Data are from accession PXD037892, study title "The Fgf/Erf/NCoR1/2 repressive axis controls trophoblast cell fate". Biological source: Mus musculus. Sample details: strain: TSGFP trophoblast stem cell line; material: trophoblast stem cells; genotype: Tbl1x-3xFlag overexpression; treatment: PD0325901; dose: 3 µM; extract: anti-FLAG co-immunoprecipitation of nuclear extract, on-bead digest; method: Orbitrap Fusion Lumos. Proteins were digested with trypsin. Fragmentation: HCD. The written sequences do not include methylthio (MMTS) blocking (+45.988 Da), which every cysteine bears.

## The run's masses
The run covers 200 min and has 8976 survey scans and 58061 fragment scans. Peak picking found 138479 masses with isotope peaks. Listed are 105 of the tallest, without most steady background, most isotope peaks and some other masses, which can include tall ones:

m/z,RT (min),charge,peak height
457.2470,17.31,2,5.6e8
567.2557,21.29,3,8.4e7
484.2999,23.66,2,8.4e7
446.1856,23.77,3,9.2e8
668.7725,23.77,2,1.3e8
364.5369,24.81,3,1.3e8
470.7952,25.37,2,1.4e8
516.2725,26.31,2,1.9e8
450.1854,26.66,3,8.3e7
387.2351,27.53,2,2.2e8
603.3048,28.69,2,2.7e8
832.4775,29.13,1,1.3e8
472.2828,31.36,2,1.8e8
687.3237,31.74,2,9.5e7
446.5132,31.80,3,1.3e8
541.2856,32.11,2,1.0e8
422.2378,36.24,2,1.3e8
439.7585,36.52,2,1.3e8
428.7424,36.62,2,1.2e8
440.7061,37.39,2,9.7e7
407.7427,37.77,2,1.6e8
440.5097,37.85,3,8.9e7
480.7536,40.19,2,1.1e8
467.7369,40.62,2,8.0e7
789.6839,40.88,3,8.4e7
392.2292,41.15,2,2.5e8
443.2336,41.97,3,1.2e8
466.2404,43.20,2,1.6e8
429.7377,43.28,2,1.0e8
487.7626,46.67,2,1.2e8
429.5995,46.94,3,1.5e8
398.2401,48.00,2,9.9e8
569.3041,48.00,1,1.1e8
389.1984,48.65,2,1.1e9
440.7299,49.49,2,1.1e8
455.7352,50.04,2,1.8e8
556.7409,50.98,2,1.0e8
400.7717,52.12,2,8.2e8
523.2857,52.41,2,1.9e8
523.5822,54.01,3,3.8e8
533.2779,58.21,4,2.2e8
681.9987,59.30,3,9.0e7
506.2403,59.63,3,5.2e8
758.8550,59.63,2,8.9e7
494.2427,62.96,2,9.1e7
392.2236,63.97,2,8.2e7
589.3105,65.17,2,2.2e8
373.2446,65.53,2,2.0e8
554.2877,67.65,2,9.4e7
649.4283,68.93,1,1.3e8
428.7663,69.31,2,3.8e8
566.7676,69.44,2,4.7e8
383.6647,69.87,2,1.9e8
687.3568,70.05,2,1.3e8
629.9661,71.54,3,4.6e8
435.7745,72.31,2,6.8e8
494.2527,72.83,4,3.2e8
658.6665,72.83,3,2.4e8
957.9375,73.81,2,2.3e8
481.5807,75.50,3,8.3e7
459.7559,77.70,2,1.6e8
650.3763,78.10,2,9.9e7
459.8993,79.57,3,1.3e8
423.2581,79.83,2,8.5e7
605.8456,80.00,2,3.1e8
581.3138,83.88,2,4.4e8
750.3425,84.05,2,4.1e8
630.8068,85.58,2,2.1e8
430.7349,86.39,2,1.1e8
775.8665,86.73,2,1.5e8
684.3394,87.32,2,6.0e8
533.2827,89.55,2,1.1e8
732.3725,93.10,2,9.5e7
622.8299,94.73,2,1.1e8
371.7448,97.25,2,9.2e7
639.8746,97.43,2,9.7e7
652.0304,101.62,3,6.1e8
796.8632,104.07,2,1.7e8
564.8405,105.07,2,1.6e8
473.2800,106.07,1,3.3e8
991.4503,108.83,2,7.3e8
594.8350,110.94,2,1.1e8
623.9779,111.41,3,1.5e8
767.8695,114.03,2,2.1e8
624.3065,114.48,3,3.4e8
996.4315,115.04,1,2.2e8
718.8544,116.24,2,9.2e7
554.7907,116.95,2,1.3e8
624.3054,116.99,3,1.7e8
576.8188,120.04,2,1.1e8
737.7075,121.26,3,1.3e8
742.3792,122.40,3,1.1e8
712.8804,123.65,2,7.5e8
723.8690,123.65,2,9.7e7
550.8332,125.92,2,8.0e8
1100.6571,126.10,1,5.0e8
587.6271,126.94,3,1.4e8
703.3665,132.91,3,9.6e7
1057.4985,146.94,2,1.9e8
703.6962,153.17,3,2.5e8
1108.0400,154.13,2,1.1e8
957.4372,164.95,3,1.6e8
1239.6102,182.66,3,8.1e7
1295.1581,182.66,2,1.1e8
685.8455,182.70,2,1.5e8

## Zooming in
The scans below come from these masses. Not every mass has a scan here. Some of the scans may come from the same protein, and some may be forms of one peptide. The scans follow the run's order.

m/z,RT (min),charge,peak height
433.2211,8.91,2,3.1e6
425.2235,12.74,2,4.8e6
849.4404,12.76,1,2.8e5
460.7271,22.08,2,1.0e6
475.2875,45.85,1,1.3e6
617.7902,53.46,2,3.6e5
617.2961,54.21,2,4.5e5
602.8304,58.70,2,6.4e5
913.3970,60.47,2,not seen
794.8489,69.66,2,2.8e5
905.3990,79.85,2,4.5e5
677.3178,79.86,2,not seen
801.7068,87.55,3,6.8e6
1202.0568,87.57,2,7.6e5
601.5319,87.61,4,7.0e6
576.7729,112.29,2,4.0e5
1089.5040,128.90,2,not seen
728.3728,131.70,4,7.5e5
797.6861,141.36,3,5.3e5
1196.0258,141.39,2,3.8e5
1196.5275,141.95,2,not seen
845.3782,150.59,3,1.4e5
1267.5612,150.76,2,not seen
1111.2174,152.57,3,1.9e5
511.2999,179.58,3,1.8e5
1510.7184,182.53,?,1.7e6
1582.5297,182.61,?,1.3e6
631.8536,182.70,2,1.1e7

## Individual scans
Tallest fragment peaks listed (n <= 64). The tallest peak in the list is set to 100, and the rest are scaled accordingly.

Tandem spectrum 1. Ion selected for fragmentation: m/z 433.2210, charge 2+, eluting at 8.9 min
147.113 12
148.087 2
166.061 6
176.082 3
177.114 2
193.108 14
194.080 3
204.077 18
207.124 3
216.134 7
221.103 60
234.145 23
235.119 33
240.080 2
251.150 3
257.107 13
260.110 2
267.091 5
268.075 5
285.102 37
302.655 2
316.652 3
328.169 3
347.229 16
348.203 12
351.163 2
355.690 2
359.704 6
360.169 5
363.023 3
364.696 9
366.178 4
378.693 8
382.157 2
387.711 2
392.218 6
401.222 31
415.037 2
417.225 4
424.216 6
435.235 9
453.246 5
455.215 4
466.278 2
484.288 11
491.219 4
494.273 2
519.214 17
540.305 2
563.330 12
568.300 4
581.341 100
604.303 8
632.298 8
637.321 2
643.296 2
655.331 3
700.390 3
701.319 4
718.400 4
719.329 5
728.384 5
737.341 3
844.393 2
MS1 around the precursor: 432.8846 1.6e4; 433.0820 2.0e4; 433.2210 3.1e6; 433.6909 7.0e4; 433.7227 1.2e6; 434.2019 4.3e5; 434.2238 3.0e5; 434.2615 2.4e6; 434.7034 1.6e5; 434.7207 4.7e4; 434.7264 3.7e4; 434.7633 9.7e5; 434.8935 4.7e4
Fragment assignments: 147.113: y1 +K, 234.145: y2 +S, 347.229: y3 +L, 484.288: y4 +H, 581.341: y5 +P, 718.400: y6 +H, 359.704: y6 2+, 285.102: b2 +M(ox)H, 382.157: b3 +P, 519.214: b4 +H, 260.110: b4 2+, 632.298: b5 +L, 316.652: b5 2+, 719.329: b6 +S, 360.169: b6 2+, 216.134: y2-H2O, 466.278: y4-H2O, 563.330: y5-H2O, 700.390: y6-H2O, 221.103: b2-CH4SO, 267.091: b2-H2O, 455.215: b4-CH4SO, 568.300: b5-CH4SO, 655.331: b6-CH4SO, 701.319: b6-H2O, 351.163: b6-H2O 2+, 257.107: a2, 491.219: a4, 604.303: a5, 401.222: precursor-CH4SO 2+, 424.216: precursor-H2O 2+, 207.124: internal-HP-CO, 235.119: internal-HP, 251.150: internal-HL, 348.203: internal-PHL, 435.235: internal-PHLS
Candidate sequences:
* M(ox)HPHLSK - near certain
Protein: RNA-binding protein with serine-rich domain 1 (Rnps1, Q99M28)

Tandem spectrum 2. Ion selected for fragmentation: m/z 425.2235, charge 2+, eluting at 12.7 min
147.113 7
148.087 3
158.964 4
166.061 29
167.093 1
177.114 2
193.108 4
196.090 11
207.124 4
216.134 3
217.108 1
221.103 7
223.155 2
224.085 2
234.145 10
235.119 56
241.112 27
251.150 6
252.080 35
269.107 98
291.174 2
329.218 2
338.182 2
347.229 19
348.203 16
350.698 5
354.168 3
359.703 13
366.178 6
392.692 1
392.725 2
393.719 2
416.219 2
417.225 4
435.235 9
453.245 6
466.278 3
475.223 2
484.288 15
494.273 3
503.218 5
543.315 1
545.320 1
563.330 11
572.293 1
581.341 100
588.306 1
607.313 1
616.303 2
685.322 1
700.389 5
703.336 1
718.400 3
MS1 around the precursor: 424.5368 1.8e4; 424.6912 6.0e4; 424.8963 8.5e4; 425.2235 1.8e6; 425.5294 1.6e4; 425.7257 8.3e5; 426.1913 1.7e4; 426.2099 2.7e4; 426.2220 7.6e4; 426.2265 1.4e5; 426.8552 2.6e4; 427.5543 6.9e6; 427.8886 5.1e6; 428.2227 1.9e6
Relative to scan 1, this peptide measures about 16.00 Da lighter. Recurring here: scan 1's y1, y2, y3, y4, y5, y6 and y6 2+. Shifted by that mass: that scan's b2 to 269.107, b4 to 503.218, b5 to 616.303, b6 to 703.336.
Fragment assignments: 147.113: y1 +K, 234.145: y2 +S, 347.229: y3 +L, 484.288: y4 +H, 581.341: y5 +P, 291.174: y5 2+, 718.400: y6 +H, 359.703: y6 2+, 269.107: b2 +MH, 503.218: b4 +PH, 616.303: b5 +L, 703.336: b6 +S, 216.134: y2-H2O, 329.218: y3-H2O, 466.278: y4-H2O, 563.330: y5-H2O, 700.389: y6-H2O, 350.698: y6-H2O 2+, 685.322: b6-H2O, 241.112: a2, 475.223: a4, 588.306: a5, 416.219: precursor-H2O 2+, 207.124: internal-HP-CO, 223.155: internal-HL-CO, 235.119: internal-HP, 251.150: internal-HL, 338.182: internal-HLS, 348.203: internal-PHL, 435.235: internal-PHLS
Candidate sequences:
* MHPHLSK - near certain
Protein: RNA-binding protein with serine-rich domain 1 (Rnps1, Q99M28)

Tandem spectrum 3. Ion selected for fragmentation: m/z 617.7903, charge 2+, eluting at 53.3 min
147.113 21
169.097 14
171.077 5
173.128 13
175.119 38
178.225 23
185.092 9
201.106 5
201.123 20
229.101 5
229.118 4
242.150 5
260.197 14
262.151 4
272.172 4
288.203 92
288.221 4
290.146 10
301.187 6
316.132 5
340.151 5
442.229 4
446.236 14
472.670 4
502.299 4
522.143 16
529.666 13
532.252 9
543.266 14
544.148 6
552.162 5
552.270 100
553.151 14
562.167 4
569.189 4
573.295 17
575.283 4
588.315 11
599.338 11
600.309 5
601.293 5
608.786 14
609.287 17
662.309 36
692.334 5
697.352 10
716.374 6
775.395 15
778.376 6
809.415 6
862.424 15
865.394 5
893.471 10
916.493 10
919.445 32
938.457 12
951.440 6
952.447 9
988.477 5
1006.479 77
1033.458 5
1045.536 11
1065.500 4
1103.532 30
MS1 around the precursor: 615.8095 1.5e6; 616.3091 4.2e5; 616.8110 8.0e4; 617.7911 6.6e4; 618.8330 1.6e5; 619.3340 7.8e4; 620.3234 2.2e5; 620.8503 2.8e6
Fragment assignments: 175.119: y1 +R, 272.172: y2 +P, 446.236: y4 +SS, 575.283: y5 +E, 662.309: y6 +S, 775.395: y7 +L, 862.424: y8 +S, 919.445: y9 +G, 1006.479: y10 +S, 1103.532: y11 +P, 552.270: y11 2+, 229.101: b2 +MP, 316.132: b3 +S, 988.477: y10-H2O, 543.266: y11-H2O 2+, 201.106: a2, 608.786: precursor-H2O 2+, 173.128: internal-SL-CO, 185.092: internal-PS, 201.123: internal-SL, 442.229: internal-PSGSL, 609.287: precursor-H2O 2+ iso1
Candidate sequences:
* MPSGSLSESSPR - near certain
Protein: Zinc finger, C3H1-type containing (Zfc3h1, B2RT41)

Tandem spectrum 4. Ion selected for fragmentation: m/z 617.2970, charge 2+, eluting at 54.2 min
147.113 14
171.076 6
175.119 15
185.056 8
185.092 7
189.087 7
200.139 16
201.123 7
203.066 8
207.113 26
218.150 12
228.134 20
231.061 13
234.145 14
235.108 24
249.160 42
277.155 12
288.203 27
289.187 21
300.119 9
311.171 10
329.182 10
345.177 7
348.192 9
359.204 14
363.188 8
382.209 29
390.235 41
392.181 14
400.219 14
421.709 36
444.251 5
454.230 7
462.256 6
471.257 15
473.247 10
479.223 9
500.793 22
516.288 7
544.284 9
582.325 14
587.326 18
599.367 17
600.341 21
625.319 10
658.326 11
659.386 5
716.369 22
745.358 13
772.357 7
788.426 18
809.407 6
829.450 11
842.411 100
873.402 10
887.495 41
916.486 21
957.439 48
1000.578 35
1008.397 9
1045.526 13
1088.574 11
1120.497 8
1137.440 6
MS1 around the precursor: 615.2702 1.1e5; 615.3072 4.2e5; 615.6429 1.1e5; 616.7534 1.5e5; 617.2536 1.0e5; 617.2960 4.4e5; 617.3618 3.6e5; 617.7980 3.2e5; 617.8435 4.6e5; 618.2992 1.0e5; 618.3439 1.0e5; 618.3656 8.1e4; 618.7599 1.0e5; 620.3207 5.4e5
Fragment assignments: 175.119: y1 +R, 359.204: y3 +PS, 473.247: y4 +N, 544.284: y5 +A, 658.326: y6 +N, 745.358: y7 +S, 842.411: y8 +P, 421.709: y8 2+, 957.439: y9 +D, 479.223: y9 2+, 1120.497: y10 +Y, 277.155: b2 +LY, 392.181: b3 +D, 249.160: a2, 300.119: internal-DPS
Candidate sequences:
* LYDPSNANPSR - near certain
Protein: Zinc finger, C3H1-type containing (Zfc3h1, B2RT41)

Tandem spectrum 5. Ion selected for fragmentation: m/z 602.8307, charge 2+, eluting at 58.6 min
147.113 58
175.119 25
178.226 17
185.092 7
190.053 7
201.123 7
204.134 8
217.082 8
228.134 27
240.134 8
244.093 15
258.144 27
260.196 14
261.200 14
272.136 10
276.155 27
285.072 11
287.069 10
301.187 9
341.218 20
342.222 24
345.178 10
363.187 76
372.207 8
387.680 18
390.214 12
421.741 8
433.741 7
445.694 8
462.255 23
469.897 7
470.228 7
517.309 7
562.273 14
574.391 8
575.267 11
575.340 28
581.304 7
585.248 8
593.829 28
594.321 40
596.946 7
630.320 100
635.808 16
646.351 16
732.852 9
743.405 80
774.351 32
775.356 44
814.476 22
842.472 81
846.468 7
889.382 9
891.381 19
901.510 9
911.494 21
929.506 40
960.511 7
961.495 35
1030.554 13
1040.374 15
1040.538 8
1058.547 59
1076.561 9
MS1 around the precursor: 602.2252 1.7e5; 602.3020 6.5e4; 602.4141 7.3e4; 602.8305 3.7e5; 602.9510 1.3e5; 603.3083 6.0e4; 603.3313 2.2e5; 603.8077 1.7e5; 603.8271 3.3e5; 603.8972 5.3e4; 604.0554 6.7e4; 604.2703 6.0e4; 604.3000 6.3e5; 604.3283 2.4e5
Fragment assignments: 147.113: y1 +K, 276.155: y2 +E, 363.187: y3 +S, 462.255: y4 +V, 575.340: y5 +I, 630.320: b6, 743.405: b7 +I, 372.207: b7 2+, 842.472: b8 +V, 421.741: b8 2+, 929.506: b9 +S, 1058.547: b10 +E, 258.144: y2-H2O, 345.178: y3-H2O, 911.494: b9-H2O, 1040.538: b10-H2O, 814.476: a8, 901.510: a9, 1030.554: a10, 593.829: precursor-H2O 2+, 594.321: precursor-NH3 2+, 201.123: internal-LS, 217.082: internal-SE
Candidate sequences:
* RLSASDIVSEK - near certain
Protein: Zinc finger, C3H1-type containing (Zfc3h1, B2RT41)

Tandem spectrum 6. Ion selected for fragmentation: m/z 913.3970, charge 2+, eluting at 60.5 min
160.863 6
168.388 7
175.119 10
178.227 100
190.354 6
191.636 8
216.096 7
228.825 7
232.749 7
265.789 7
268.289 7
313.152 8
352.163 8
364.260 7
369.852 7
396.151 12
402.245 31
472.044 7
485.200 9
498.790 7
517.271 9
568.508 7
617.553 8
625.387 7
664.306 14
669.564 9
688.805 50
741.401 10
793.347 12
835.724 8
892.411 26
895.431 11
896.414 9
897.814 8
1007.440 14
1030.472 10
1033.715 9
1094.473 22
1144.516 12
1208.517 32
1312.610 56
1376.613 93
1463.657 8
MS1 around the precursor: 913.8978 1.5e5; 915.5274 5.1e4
Fragment assignments: 175.119: y1 +R, 402.245: y4 +GIG, 517.271: y5 +D, 664.306: y6 +M(ox), 793.347: y7 +E, 892.411: y8 +V, 1007.440: y9 +D, 1094.473: y10 +S, 1208.517: y11 +N, 1376.613: y13 +PA, 688.805: y13 2+, 1030.472: y10-CH4SO, 1144.516: y11-CH4SO, 1312.610: y13-CH4SO, 485.200: internal-PANSD
Candidate sequences:
* TSSSSPANSDVEM(ox)DGIGR - near certain
Protein: Zinc finger, C3H1-type containing (Zfc3h1, B2RT41)

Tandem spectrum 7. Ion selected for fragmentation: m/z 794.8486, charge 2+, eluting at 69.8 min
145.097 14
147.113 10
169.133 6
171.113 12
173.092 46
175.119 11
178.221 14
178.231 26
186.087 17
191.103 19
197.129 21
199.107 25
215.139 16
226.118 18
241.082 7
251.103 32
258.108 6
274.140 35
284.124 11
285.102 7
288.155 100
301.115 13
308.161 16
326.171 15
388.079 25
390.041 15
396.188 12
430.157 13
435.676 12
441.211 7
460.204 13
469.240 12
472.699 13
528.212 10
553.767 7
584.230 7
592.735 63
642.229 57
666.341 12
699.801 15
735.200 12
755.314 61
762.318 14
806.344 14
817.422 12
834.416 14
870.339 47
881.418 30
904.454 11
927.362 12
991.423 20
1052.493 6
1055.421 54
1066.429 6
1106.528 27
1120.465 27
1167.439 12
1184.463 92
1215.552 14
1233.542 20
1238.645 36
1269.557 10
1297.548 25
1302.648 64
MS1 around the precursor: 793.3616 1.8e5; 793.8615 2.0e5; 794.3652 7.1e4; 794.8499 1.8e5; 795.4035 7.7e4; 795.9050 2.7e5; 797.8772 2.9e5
Fragment assignments: 191.103: y2 +AT, 285.102: b2 +HM(ox), 642.229: b6, 755.314: b7 +I, 870.339: b8 +D, 435.676: b8 2+, 927.362: b9 +G, 1055.421: b10 +Q, 528.212: b10 2+, 1184.463: b11 +E, 592.735: b11 2+, 1297.548: b12 +I, 699.801: b13 2+ +T, 173.092: y2-H2O, 274.140: y3-H2O, 806.344: b8-CH4SO, 991.423: b10-CH4SO, 1120.465: b11-CH4SO, 1167.439: b11-NH3, 1233.542: b12-CH4SO, 1269.557: a12, 186.087: internal-GQ, 197.129: internal-IT-H2O, 215.139: internal-IT, 258.108: internal-QE, 301.115: internal-DGQ, 430.157: internal-DGQE
Candidate sequences:
* HM(ox)DGGQIDGQEITAT - near certain
Protein: RNA-binding protein with serine-rich domain 1 (Rnps1, Q99M28)

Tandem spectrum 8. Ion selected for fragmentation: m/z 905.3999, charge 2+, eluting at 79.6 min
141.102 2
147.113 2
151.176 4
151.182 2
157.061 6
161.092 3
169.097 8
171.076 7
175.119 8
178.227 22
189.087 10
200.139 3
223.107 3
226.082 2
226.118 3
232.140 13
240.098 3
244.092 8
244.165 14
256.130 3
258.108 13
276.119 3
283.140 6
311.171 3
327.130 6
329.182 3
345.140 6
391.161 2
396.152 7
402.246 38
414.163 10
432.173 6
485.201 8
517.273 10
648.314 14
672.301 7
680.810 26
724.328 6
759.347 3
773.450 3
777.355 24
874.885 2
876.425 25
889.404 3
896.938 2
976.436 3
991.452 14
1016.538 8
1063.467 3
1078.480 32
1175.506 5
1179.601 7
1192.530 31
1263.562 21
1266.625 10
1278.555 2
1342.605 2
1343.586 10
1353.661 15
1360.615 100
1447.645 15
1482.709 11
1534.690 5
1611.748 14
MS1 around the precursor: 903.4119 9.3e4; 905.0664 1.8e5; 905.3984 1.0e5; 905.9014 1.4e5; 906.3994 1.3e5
Relative to scan 6, the neutral mass is about 15.99 Da lighter. Recurring here: that scan's y1, y4 and y5. Moved by the same mass: that scan's y6 to 648.314, y7 to 777.355, y8 to 876.425, y9 to 991.452, y10 to 1078.480.
Fragment assignments: 175.119: y1 +R, 232.140: y2 +G, 402.246: y4 +GI, 517.273: y5 +D, 648.314: y6 +M, 777.355: y7 +E, 876.425: y8 +V, 991.452: y9 +D, 1078.480: y10 +S, 1192.530: y11 +N, 1263.562: y12 +A, 1360.615: y13 +P, 680.810: y13 2+, 1447.645: y14 +S, 724.328: y14 2+, 1534.690: y15 +S, 189.087: b2 +TS, 276.119: b3 +S, 759.347: y7-H2O, 1175.506: y11-NH3, 1342.605: y13-H2O, 1343.586: y13-NH3, 672.301: y13-NH3 2+, 171.076: b2-H2O, 258.108: b3-H2O, 345.140: b4-H2O, 432.173: b5-H2O, 161.092: a2, 141.102: internal-PA-CO, 169.097: internal-PA, 256.130: internal-SPA, 283.140: internal-PAN, 485.201: internal-PANSD
Candidate sequences:
* TSSSSPANSDVEMDGIGR - near certain
Protein: Zinc finger, C3H1-type containing (Zfc3h1, B2RT41)
Further peaks fit a co-eluting peptide: AKEESSYNETELLAAR (2+), giving 200.139: b2, 329.182: b3, 773.450: y7, 1016.538: y9, 1179.601: y10, 1266.625: y11, 1353.661: y12, 1482.709: y13, 1611.748: y14

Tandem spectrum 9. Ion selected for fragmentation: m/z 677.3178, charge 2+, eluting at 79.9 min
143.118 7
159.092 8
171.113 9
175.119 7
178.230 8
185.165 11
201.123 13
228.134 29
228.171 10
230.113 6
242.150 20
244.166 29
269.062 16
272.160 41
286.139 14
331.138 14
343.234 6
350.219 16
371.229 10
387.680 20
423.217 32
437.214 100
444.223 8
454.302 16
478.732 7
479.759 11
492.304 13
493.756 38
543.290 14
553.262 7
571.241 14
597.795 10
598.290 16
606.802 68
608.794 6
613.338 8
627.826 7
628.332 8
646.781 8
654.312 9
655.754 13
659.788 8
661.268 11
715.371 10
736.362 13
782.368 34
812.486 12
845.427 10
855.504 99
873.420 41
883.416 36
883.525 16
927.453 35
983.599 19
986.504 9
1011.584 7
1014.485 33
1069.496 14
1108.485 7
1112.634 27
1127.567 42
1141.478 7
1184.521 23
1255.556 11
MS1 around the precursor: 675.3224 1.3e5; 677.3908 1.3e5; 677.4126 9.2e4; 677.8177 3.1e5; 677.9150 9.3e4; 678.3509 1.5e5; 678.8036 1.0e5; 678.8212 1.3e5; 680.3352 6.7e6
Fragment assignments: 269.062: y2 +TC, 1141.478: y10, 571.241: y10 2+, 350.219: b3 +VLH, 736.362: b7, 873.420: b8 +H, 437.214: b8 2+, 986.504: b9 +I, 493.756: b9 2+, 543.290: b10 2+ +V, 185.165: a2, 845.427: a8
Candidate sequences:
* VLHEAEGHIVTC - near certain
Protein: Small nuclear ribonucleoprotein Sm D3 (Snrpd3, P62320)

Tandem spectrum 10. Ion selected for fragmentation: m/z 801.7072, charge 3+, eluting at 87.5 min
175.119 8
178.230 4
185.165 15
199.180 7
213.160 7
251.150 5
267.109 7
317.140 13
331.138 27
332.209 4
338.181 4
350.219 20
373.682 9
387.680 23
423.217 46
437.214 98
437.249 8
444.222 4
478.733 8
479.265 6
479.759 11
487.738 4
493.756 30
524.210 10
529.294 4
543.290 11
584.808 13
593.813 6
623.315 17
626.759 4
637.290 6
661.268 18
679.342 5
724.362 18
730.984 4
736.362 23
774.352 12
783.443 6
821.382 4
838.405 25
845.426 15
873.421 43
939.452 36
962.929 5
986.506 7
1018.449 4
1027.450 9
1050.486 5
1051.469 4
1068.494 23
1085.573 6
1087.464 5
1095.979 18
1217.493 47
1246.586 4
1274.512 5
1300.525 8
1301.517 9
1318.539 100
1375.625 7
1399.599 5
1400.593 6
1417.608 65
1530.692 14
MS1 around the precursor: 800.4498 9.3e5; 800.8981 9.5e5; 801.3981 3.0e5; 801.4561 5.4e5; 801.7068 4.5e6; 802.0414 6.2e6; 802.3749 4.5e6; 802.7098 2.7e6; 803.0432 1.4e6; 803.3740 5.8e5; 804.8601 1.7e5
Against scan 9, this peptide measures about 1049.48 Da heavier. Shared peaks include that scan's b3, b7, b8, b8 2+, b9, b9 2+ and b10 2+. Moved by the same mass, divided by the ion's charge: scan 9's y2 to 1318.539 (y11 here), y10 2+ to 1095.979 (y19 2+ here).
Fragment assignments: 175.119: y1 +R, 338.181: y2 +Y, 437.249: y3 +V, 623.315: y5 +GE, 724.362: y6 +T, 838.405: y7 +N, 939.452: y8 +T, 1068.494: y9 +E, 1217.493: y10 +C, 1318.539: y11 +T, 1417.608: y12 +V, 1530.692: y13 +I, 962.929: y17 2+, 1027.450: y18 2+ +E, 1095.979: y19 2+ +H, 730.984: y19 3+, 213.160: b2 +VL, 350.219: b3 +H, 479.265: b4 +E, 679.342: b6 +AE, 736.362: b7 +G, 873.421: b8 +H, 437.214: b8 2+, 986.506: b9 +I, 493.756: b9 2+, 1085.573: b10 +V, 543.290: b10 2+, 593.813: b11 2+ +T, 821.382: y7-NH3, 1050.486: y9-H2O, 1051.469: y9-NH3, 1300.525: y11-H2O, 1301.517: y11-NH3, 1399.599: y12-H2O, 1400.593: y12-NH3, 1018.449: y18-H2O 2+, 1087.464: y19-NH3 2+, 332.209: b3-H2O, 584.808: b11-H2O 2+, 774.352: b14-H2O 2+, 185.165: a2, 845.426: a8, 251.150: internal-LH, 267.109: internal-HE
Candidate sequences:
* VLHEAEGHIVTCETNTGEVYR - near certain
Protein: Small nuclear ribonucleoprotein Sm D3 (Snrpd3, P62320)

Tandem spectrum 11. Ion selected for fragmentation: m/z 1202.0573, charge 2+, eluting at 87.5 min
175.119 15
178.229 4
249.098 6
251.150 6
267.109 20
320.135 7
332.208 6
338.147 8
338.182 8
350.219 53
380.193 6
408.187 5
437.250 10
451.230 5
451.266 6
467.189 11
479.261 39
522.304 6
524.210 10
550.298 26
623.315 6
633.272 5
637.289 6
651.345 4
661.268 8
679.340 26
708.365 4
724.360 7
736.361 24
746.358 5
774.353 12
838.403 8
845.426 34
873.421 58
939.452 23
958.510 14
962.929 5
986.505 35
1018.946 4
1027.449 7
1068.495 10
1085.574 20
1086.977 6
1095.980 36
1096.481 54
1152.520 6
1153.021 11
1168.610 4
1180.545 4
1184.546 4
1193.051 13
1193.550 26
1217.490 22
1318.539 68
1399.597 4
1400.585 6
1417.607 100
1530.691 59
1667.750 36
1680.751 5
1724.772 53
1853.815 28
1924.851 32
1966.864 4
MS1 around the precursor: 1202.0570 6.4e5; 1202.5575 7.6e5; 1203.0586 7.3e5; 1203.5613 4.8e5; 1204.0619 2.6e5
Same neutral mass as scan 10, in a different charge state and at about the same time. Shared peaks include that scan's y9, y10, y11, y12, y13, y17 2+, y18 2+ and y19 2+.
Fragment assignments: 175.119: y1 +R, 338.182: y2 +Y, 437.250: y3 +V, 623.315: y5 +GE, 724.360: y6 +T, 838.403: y7 +N, 939.452: y8 +T, 1068.495: y9 +E, 1217.490: y10 +C, 1318.539: y11 +T, 1417.607: y12 +V, 1530.691: y13 +I, 1667.750: y14 +H, 1724.772: y15 +G, 1853.815: y16 +E, 1924.851: y17 +A, 962.929: y17 2+, 1027.449: y18 2+ +E, 1095.980: y19 2+ +H, 1152.520: y20 2+ +L, 350.219: b3 +VLH, 479.261: b4 +E, 550.298: b5 +A, 679.340: b6 +E, 736.361: b7 +G, 873.421: b8 +H, 986.505: b9 +I, 1085.574: b10 +V, 1966.864: b18, 1399.597: y12-H2O, 1400.585: y12-NH3, 1018.946: y18-NH3 2+, 1086.977: y19-H2O 2+, 332.208: b3-H2O, 1168.610: b11-H2O, 774.353: b14-H2O 2+, 451.266: a4, 522.304: a5, 651.345: a6, 708.365: a7, 845.426: a8, 958.510: a9, 1193.051: precursor-H2O 2+, 1193.550: precursor-NH3 2+, 249.098: internal-HE-H2O, 251.150: internal-LH, 267.109: internal-HE, 320.135: internal-HEA-H2O, 338.147: internal-HEA, 380.193: internal-LHE, 451.230: internal-LHEA, 467.189: internal-HEAE, 1096.481: y19 2+ iso1, 1153.021: y20 2+ iso1
Candidate sequences:
* VLHEAEGHIVTCETNTGEVYR - near certain
Protein: Small nuclear ribonucleoprotein Sm D3 (Snrpd3, P62320)

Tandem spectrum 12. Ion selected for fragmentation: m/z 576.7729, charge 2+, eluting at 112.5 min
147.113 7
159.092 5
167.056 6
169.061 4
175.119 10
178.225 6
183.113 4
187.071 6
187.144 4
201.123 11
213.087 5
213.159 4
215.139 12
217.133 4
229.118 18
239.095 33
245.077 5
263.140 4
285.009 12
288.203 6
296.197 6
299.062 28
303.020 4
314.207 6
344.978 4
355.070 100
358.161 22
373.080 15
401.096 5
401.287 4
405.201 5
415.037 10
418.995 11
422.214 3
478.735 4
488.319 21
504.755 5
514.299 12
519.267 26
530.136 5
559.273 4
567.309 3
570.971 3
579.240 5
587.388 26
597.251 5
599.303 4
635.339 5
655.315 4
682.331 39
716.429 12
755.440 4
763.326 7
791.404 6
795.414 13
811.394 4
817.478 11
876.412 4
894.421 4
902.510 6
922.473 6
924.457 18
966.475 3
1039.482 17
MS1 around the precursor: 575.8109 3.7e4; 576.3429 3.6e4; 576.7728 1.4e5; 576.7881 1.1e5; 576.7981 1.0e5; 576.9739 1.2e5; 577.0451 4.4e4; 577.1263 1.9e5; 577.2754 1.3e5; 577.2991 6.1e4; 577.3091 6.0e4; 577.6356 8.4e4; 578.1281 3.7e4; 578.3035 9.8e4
Fragment assignments: 175.119: y1 +R, 288.203: y2 +L, 401.287: y3 +L, 488.319: y4 +S, 587.388: y5 +V, 716.429: y6 +E, 817.478: y7 +T, 966.475: y8 +C, 187.071: b2 +EG, 169.061: b2-H2O
Candidate sequences:
* EGCTEVSLLR - near certain
Protein: Heterogeneous nuclear ribonucleoprotein U-like protein 2 (Hnrnpul2, Q00PI9)

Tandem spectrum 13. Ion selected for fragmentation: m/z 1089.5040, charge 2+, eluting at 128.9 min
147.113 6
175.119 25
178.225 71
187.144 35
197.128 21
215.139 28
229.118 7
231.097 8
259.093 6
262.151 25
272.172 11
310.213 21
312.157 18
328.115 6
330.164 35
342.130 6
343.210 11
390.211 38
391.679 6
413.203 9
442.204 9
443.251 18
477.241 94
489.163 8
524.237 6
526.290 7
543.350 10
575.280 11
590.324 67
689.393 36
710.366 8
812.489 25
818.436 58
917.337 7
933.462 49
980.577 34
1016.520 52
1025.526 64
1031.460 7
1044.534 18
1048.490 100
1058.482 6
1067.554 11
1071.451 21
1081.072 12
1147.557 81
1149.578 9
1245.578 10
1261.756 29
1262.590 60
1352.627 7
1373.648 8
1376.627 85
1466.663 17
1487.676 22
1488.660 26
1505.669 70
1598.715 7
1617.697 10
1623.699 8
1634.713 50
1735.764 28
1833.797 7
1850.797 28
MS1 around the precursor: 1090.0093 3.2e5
Fragment assignments: 175.119: y1 +R, 262.151: y2 +S, 390.211: y4 +GA, 477.241: y5 +S, 590.324: y6 +L, 689.393: y7 +V, 818.436: y8 +E, 933.462: y9 +D, 1048.490: y10 +D, 1147.557: y11 +V, 1262.590: y12 +D, 1376.627: y13 +N, 1505.669: y14 +E, 1634.713: y15 +E, 1735.764: y16 +T, 1850.797: y17 +D, 215.139: b2 +LT, 443.251: b4 +LD, 1031.460: b9, 1617.697: y15-NH3, 197.128: b2-H2O, 310.213: b3-H2O, 526.290: b5-H2O, 187.144: a2, 229.118: internal-LD, 231.097: internal-TE, 259.093: internal-EE, 312.157: internal-TLD-H2O, 330.164: internal-TLD
Candidate sequences:
* LTLDTEENDVDDEVLSGASR - near certain
Protein: Zinc finger, C3H1-type containing (Zfc3h1, B2RT41)

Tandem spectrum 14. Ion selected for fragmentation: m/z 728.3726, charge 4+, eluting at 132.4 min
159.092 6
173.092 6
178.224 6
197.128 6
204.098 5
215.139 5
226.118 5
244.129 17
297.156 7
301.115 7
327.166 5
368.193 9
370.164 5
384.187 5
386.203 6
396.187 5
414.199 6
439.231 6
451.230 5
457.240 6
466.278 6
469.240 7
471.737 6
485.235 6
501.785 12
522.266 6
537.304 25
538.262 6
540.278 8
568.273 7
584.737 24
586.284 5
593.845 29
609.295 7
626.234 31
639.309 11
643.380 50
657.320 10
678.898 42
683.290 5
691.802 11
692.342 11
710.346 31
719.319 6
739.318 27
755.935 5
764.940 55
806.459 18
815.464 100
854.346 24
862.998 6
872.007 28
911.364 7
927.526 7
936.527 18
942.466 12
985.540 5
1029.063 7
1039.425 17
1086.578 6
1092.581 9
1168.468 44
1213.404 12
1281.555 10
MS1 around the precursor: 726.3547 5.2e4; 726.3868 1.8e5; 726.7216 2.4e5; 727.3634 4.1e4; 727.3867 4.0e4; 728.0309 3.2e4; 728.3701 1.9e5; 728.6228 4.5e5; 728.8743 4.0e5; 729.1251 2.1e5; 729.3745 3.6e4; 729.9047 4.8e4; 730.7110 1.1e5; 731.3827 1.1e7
Fragment assignments: 466.278: y4, 501.785: y8 2+, 537.304: y9 2+ +A, 593.845: y10 2+ +L, 643.380: y11 2+ +V, 678.898: y12 2+ +A, 764.940: y14 2+ +AT, 815.464: y15 2+ +T, 872.007: y16 2+ +I, 936.527: y17 2+ +E, 1029.063: y19 2+ +GQ, 1086.578: y20 2+ +D, 626.234: b6, 739.318: b7 +I, 370.164: b7 2+, 854.346: b8 +D, 911.364: b9 +G, 1039.425: b10 +Q, 1168.468: b11 +E, 584.737: b11 2+, 1281.555: b12 +I, 691.802: b13 2+ +T, 985.540: y8-NH3, 755.935: y14-H2O 2+, 806.459: y15-H2O 2+, 862.998: y16-H2O 2+, 927.526: y17-H2O 2+, 683.290: b13-NH3 2+, 173.092: internal-TA, 197.128: internal-IT-H2O, 215.139: internal-IT, 226.118: internal-ATA-H2O, 244.129: internal-ATA, 301.115: internal-DGQ, 414.199: internal-GQID, 159.092: immonium W
Candidate sequences:
* HMDGGQIDGQEITATAVLAPWPRPPPR - near certain
Protein: RNA-binding protein with serine-rich domain 1 (Rnps1, Q99M28)

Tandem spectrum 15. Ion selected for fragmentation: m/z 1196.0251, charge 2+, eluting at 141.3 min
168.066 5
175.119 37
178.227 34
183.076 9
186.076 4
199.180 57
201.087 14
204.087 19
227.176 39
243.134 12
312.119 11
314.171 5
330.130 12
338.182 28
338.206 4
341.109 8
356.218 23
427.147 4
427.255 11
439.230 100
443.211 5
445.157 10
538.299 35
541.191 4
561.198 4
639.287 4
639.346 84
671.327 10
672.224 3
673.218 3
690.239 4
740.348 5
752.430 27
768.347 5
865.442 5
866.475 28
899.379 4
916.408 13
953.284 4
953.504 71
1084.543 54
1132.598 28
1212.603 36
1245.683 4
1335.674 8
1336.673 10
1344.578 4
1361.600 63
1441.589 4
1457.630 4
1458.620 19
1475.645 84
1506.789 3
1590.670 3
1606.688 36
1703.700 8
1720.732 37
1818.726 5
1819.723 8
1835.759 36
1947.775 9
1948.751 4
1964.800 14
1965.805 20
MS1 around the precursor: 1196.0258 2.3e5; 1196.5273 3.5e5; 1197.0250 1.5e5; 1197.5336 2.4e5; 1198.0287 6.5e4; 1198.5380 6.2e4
Fragment assignments: 175.119: y1 +R, 338.182: y2 +Y, 439.230: y3 +T, 538.299: y4 +V, 639.346: y5 +T, 752.430: y6 +I, 866.475: y7 +N, 953.504: y8 +S, 1084.543: y9 +M, 1212.603: y10 +Q, 1361.600: y11 +C, 1475.645: y12 +N, 1606.688: y13 +M, 1720.732: y14 +N, 1835.759: y15 +D, 1964.800: y16 +E, 227.176: b2 +LI, 356.218: b3 +E, 427.255: b4 +A, 671.327: b6 +ED, 916.408: b8 +NM, 1344.578: y11-NH3, 1457.630: y12-H2O, 1458.620: y12-NH3, 1703.700: y14-NH3, 1818.726: y15-NH3, 1947.775: y16-NH3, 338.206: b3-H2O, 768.347: b7-NH3, 899.379: b8-NH3, 199.180: a2, 183.076: internal-EA-H2O, 201.087: internal-EA, 243.134: internal-IE, 312.119: internal-EAE-H2O, 314.171: internal-IEA, 330.130: internal-EAE, 443.211: internal-IEAE, 445.157: internal-EAED, 1819.723: y15-NH3 iso1, 1965.805: y16 iso1
Candidate sequences:
* LIEAEDNMNCQMSNITVTYR - near certain
Protein: Small nuclear ribonucleoprotein Sm D3 (Snrpd3, P62320)

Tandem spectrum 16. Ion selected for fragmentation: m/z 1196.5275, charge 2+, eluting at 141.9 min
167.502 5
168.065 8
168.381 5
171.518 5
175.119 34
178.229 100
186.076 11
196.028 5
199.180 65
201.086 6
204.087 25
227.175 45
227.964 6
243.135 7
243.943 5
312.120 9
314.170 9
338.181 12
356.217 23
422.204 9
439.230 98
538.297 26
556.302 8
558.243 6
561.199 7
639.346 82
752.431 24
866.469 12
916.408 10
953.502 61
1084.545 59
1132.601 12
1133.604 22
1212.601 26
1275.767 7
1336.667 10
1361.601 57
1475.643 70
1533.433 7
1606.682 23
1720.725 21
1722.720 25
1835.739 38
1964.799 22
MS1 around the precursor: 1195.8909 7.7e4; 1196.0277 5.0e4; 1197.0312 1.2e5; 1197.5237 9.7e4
Fragment assignments: 175.119: y1 +R, 338.181: y2 +Y, 439.230: y3 +T, 538.297: y4 +V, 639.346: y5 +T, 752.431: y6 +I, 866.469: y7 +N, 953.502: y8 +S, 1084.545: y9 +M, 1212.601: y10 +Q, 1361.601: y11 +C, 1475.643: y12 +N, 1606.682: y13 +M, 1720.725: y14 +N, 1835.739: y15 +D, 1964.799: y16 +E, 227.175: b2 +LI, 356.217: b3 +E, 556.302: b5 +AE, 916.408: b8 +DNM, 422.204: y3-NH3, 199.180: a2, 201.086: internal-EA, 243.135: internal-IE, 314.170: internal-IEA
Candidate sequences:
* LIEAEDNMNCQMSNITVTYR isolated at M+1 - near certain
Protein: Small nuclear ribonucleoprotein Sm D3 (Snrpd3, P62320)

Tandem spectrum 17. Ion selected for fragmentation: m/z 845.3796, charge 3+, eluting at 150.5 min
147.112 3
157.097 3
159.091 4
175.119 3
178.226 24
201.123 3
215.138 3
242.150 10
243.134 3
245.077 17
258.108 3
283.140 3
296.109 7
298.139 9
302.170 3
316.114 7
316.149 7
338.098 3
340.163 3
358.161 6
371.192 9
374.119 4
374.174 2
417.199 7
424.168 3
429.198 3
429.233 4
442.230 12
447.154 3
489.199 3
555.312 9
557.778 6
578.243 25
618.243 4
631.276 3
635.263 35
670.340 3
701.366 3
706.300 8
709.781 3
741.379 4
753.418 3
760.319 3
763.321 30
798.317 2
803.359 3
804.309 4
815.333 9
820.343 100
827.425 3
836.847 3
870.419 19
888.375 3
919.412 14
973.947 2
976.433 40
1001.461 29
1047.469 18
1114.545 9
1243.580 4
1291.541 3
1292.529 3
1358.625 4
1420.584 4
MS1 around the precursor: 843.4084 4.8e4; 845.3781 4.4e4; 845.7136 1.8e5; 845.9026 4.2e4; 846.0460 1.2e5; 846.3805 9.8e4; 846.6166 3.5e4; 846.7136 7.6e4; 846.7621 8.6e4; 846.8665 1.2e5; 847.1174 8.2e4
Fragment assignments: 147.112: y1 +K, 296.109: y2 +C, 424.168: y4 +GA, 578.243: y6 +PG, 635.263: y7 +G, 706.300: y8 +A, 763.321: y9 +G, 820.343: y10 +G, 919.412: y11 +V, 976.433: y12 +G, 1047.469: y13 +A, 1291.541: y15 +DE, 1420.584: y16 +E, 242.150: b2 +LQ, 371.192: b3 +E, 442.230: b4 +A, 555.312: b5 +L, 670.340: b6 +D, 741.379: b7 +A, 870.419: b8 +E, 1001.461: b9 +M, 1114.545: b10 +L, 1243.580: b11 +E, 1358.625: b12 +D, 618.243: y7-NH3, 888.375: y19-H2O 2+, 157.097: internal-GV, 215.138: internal-LE-CO, 243.134: internal-LE, 245.077: internal-ED, 258.108: internal-QE, 283.140: internal-GAGP, 316.114: internal-DAE, 358.161: internal-LED, 374.119: internal-EDE, 374.174: internal-EML, 429.198: internal-EALD, 447.154: internal-DAEM, 489.199: internal-MLED
Candidate sequences:
* LQEALDAEMLEDEAGVGGAGPGGACK - near certain
Protein: Heterogeneous nuclear ribonucleoprotein U-like protein 2 (Hnrnpul2, Q00PI9)

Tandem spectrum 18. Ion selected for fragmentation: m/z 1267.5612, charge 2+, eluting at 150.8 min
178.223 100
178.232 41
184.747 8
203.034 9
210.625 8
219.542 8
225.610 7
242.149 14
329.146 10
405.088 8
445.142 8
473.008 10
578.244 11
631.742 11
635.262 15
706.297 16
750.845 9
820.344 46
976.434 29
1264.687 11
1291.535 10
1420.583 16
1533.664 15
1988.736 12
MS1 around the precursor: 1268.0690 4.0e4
The same neutral mass as scan 17, at another charge and at about the same time. Shared peaks include that scan's b2, y6, y7, y8, y10, y12, y15 and y16.
Fragment assignments: 578.244: y6, 635.262: y7 +G, 706.297: y8 +A, 820.344: y10 +GG, 976.434: y12 +GV, 1291.535: y15 +DEA, 1420.583: y16 +E, 1533.664: y17 +L, 242.149: b2 +LQ, 329.146: internal-QEA
Candidate sequences:
* LQEALDAEMLEDEAGVGGAGPGGACK - very likely
Protein: Heterogeneous nuclear ribonucleoprotein U-like protein 2 (Hnrnpul2, Q00PI9)

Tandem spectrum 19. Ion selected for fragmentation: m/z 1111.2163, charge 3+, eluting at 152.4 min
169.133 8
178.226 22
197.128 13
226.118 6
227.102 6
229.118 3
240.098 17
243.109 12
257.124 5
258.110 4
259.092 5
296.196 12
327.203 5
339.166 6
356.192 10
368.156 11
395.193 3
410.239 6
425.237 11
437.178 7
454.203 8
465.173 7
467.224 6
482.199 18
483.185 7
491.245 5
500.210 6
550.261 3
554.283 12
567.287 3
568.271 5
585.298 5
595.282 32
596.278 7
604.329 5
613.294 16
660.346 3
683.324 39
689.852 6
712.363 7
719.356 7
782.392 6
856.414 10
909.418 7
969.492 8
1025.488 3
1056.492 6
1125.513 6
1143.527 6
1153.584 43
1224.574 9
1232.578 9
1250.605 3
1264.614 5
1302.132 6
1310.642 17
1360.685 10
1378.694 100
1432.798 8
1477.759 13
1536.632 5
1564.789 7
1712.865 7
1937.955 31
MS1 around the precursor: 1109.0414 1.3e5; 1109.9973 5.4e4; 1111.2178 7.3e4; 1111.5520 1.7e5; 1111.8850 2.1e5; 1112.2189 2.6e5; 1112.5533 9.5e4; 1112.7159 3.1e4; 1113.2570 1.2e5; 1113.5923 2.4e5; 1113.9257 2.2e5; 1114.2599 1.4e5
Fragment assignments: 491.245: y4, 604.329: y5 +L, 719.356: y6 +D, 856.414: y7 +H, 969.492: y8 +L, 1153.584: y10 +PS, 1378.694: y12 +PQ, 689.852: y12 2+, 1477.759: y13 +V, 1564.789: y14 +S, 1937.955: y17 +PEF, 1310.642: y23 2+, 258.110: b2 +EQ, 500.210: b4 +QN, 613.294: b5 +L, 712.363: b6 +V, 1264.614: y11-NH3, 1360.685: y12-H2O, 1025.488: y18-NH3 2+, 1302.132: y23-NH3 2+, 240.098: b2-H2O, 368.156: b3-H2O, 482.199: b4-H2O, 483.185: b4-NH3, 595.282: b5-H2O, 585.298: a5, 169.133: internal-VP-CO, 197.128: internal-VP, 226.118: internal-PQ, 227.102: internal-EP, 229.118: internal-VE, 243.109: internal-QN, 257.124: internal-QQ, 259.092: internal-EE, 296.196: internal-VPV, 327.203: internal-NLV, 356.192: internal-QNL, 425.237: internal-PVVE, 467.224: internal-HDLT, 550.261: internal-PSLHD, 554.283: internal-PVVEE, 660.346: internal-PQPSLH, 683.324: internal-PVVEEE
Candidate sequences:
* EQQNLVPVVEEEPEFSVPQPSLHDLTQDK - near certain
Protein: Zinc finger, C3H1-type containing (Zfc3h1, B2RT41)

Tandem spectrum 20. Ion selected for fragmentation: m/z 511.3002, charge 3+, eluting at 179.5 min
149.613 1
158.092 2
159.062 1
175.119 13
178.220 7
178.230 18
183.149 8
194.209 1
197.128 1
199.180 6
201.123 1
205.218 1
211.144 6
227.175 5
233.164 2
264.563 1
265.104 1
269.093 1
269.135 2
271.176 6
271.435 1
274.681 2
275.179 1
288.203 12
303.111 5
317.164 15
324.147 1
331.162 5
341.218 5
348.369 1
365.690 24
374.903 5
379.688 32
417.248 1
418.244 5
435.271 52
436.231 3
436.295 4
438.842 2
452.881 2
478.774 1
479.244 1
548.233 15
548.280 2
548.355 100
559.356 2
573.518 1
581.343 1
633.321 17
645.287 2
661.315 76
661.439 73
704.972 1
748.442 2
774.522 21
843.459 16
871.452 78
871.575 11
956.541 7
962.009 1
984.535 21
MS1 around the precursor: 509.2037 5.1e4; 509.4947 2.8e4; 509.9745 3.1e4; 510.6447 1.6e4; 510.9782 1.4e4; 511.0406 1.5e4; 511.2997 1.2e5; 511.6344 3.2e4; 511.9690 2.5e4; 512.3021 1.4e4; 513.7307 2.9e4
Fragment assignments: 175.119: y1 +R, 288.203: y2 +L, 435.271: y3 +F, 548.355: y4 +I, 274.681: y4 2+, 661.439: y5 +I, 774.522: y6 +L, 871.575: y7 +P, 436.295: y7 2+, 548.233: b4, 661.315: b5 +L, 331.162: b5 2+, 379.688: b6 2+ +P, 871.452: b7 +L, 436.231: b7 2+, 984.535: b8 +I, 158.092: y1-NH3, 271.176: y2-NH3, 418.244: y3-NH3, 633.321: a5, 843.459: a7, 956.541: a8, 183.149: internal-LP-CO, 199.180: internal-LI-CO, 211.144: internal-LP, 227.175: internal-LI
Candidate sequences:
* LRECLPLIIFLR - near certain
Protein: Small ribosomal subunit protein eS4 (Rps4x, P62702)

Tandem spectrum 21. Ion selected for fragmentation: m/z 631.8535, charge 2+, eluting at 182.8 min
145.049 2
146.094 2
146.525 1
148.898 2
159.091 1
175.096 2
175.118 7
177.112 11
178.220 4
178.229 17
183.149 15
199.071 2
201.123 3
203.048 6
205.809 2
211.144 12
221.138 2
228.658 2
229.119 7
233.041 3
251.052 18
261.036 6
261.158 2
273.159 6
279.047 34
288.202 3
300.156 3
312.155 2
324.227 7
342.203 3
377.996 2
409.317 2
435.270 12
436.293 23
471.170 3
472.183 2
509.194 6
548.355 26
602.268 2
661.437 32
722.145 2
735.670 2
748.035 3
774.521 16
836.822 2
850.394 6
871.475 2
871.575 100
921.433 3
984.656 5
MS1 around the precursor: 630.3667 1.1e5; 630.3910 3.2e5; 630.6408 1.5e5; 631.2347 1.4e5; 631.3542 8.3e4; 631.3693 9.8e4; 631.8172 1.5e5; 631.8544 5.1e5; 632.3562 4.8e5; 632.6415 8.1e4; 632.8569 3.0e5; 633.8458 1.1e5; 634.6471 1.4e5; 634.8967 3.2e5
Relative to scan 20, this peptide measures about 269.19 Da lighter. Recurring here: that scan's y1, y2, y3, y4, y5, y6, y7 and y7 2+. Shifted by that mass: scan 20's b4 to 279.047 (b2 here), b7 to 602.268 (b5 here).
Fragment assignments: 175.118: y1 +R, 288.202: y2 +L, 435.270: y3 +F, 548.355: y4 +I, 661.437: y5 +I, 774.521: y6 +L, 871.575: y7 +P, 436.293: y7 2+, 984.656: y8 +L, 279.047: b2 +EC, 602.268: b5 +LPL, 261.036: b2-H2O, 471.170: b4-H2O, 251.052: a2, 183.149: internal-LP-CO, 211.144: internal-LP, 261.158: internal-IF, 324.227: internal-LPL
Candidate sequences:
* ECLPLIIFLR - near certain
Protein: Small ribosomal subunit protein eS4 (Rps4x, P62702)

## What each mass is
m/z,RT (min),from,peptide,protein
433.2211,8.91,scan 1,M(ox)HPHLSK,Rnps1
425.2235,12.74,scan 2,MHPHLSK,Rnps1
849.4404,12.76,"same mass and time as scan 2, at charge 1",MHPHLSK,Rnps1
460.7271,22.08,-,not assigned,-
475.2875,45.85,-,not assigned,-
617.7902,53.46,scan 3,MPSGSLSESSPR,Zfc3h1
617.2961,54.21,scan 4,LYDPSNANPSR,Zfc3h1
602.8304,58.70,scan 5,RLSASDIVSEK,Zfc3h1
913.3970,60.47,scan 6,TSSSSPANSDVEM(ox)DGIGR,Zfc3h1
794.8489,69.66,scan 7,HM(ox)DGGQIDGQEITAT,Rnps1
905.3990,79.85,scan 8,TSSSSPANSDVEMDGIGR,Zfc3h1
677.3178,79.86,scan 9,VLHEAEGHIVTC,Snrpd3
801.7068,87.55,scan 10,VLHEAEGHIVTCETNTGEVYR,Snrpd3
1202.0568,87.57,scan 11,VLHEAEGHIVTCETNTGEVYR,Snrpd3
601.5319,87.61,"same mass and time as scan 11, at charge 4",VLHEAEGHIVTCETNTGEVYR,Snrpd3
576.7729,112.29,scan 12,EGCTEVSLLR,Hnrnpul2
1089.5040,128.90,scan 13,LTLDTEENDVDDEVLSGASR,Zfc3h1
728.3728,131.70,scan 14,HMDGGQIDGQEITATAVLAPWPRPPPR,Rnps1
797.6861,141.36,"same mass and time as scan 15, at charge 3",LIEAEDNMNCQMSNITVTYR,Snrpd3
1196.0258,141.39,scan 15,LIEAEDNMNCQMSNITVTYR,Snrpd3
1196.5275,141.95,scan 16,LIEAEDNMNCQMSNITVTYR isolated at M+1,Snrpd3
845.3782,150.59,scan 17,LQEALDAEMLEDEAGVGGAGPGGACK,Hnrnpul2
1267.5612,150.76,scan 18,LQEALDAEMLEDEAGVGGAGPGGACK,Hnrnpul2
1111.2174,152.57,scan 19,EQQNLVPVVEEEPEFSVPQPSLHDLTQDK,Zfc3h1
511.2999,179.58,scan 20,LRECLPLIIFLR,Rps4x
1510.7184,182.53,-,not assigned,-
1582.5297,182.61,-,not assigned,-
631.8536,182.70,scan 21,ECLPLIIFLR,Rps4x

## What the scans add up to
- Scans 1, 2, 7 and 14: 3 peptides of RNA-binding protein with serine-rich domain 1 (Rnps1, Q99M28). These scans cover residues 197-203 and 222-248 of its 305 residues.
- Scans 3, 4, 5, 6, 8, 13 and 19: 6 peptides of Zinc finger, C3H1-type containing (Zfc3h1, B2RT41). These scans cover residues 119-130, 354-364, 804-821, 996-1044 and 1545-1555 of its 1992 residues.
- Scans 9, 10, 11, 15 and 16: 3 peptides of Small nuclear ribonucleoprotein Sm D3 (Snrpd3, P62320). These scans cover residues 9-29 and 32-51 of its 126 residues.
- Scans 12, 17 and 18: 2 peptides of Heterogeneous nuclear ribonucleoprotein U-like protein 2 (Hnrnpul2, Q00PI9). These scans cover residues 33-58 and 304-313 of its 745 residues.
- Scans 20 and 21: 2 peptides of Small ribosomal subunit protein eS4 (Rps4x, P62702). These scans cover residues 38-49 of its 263 residues.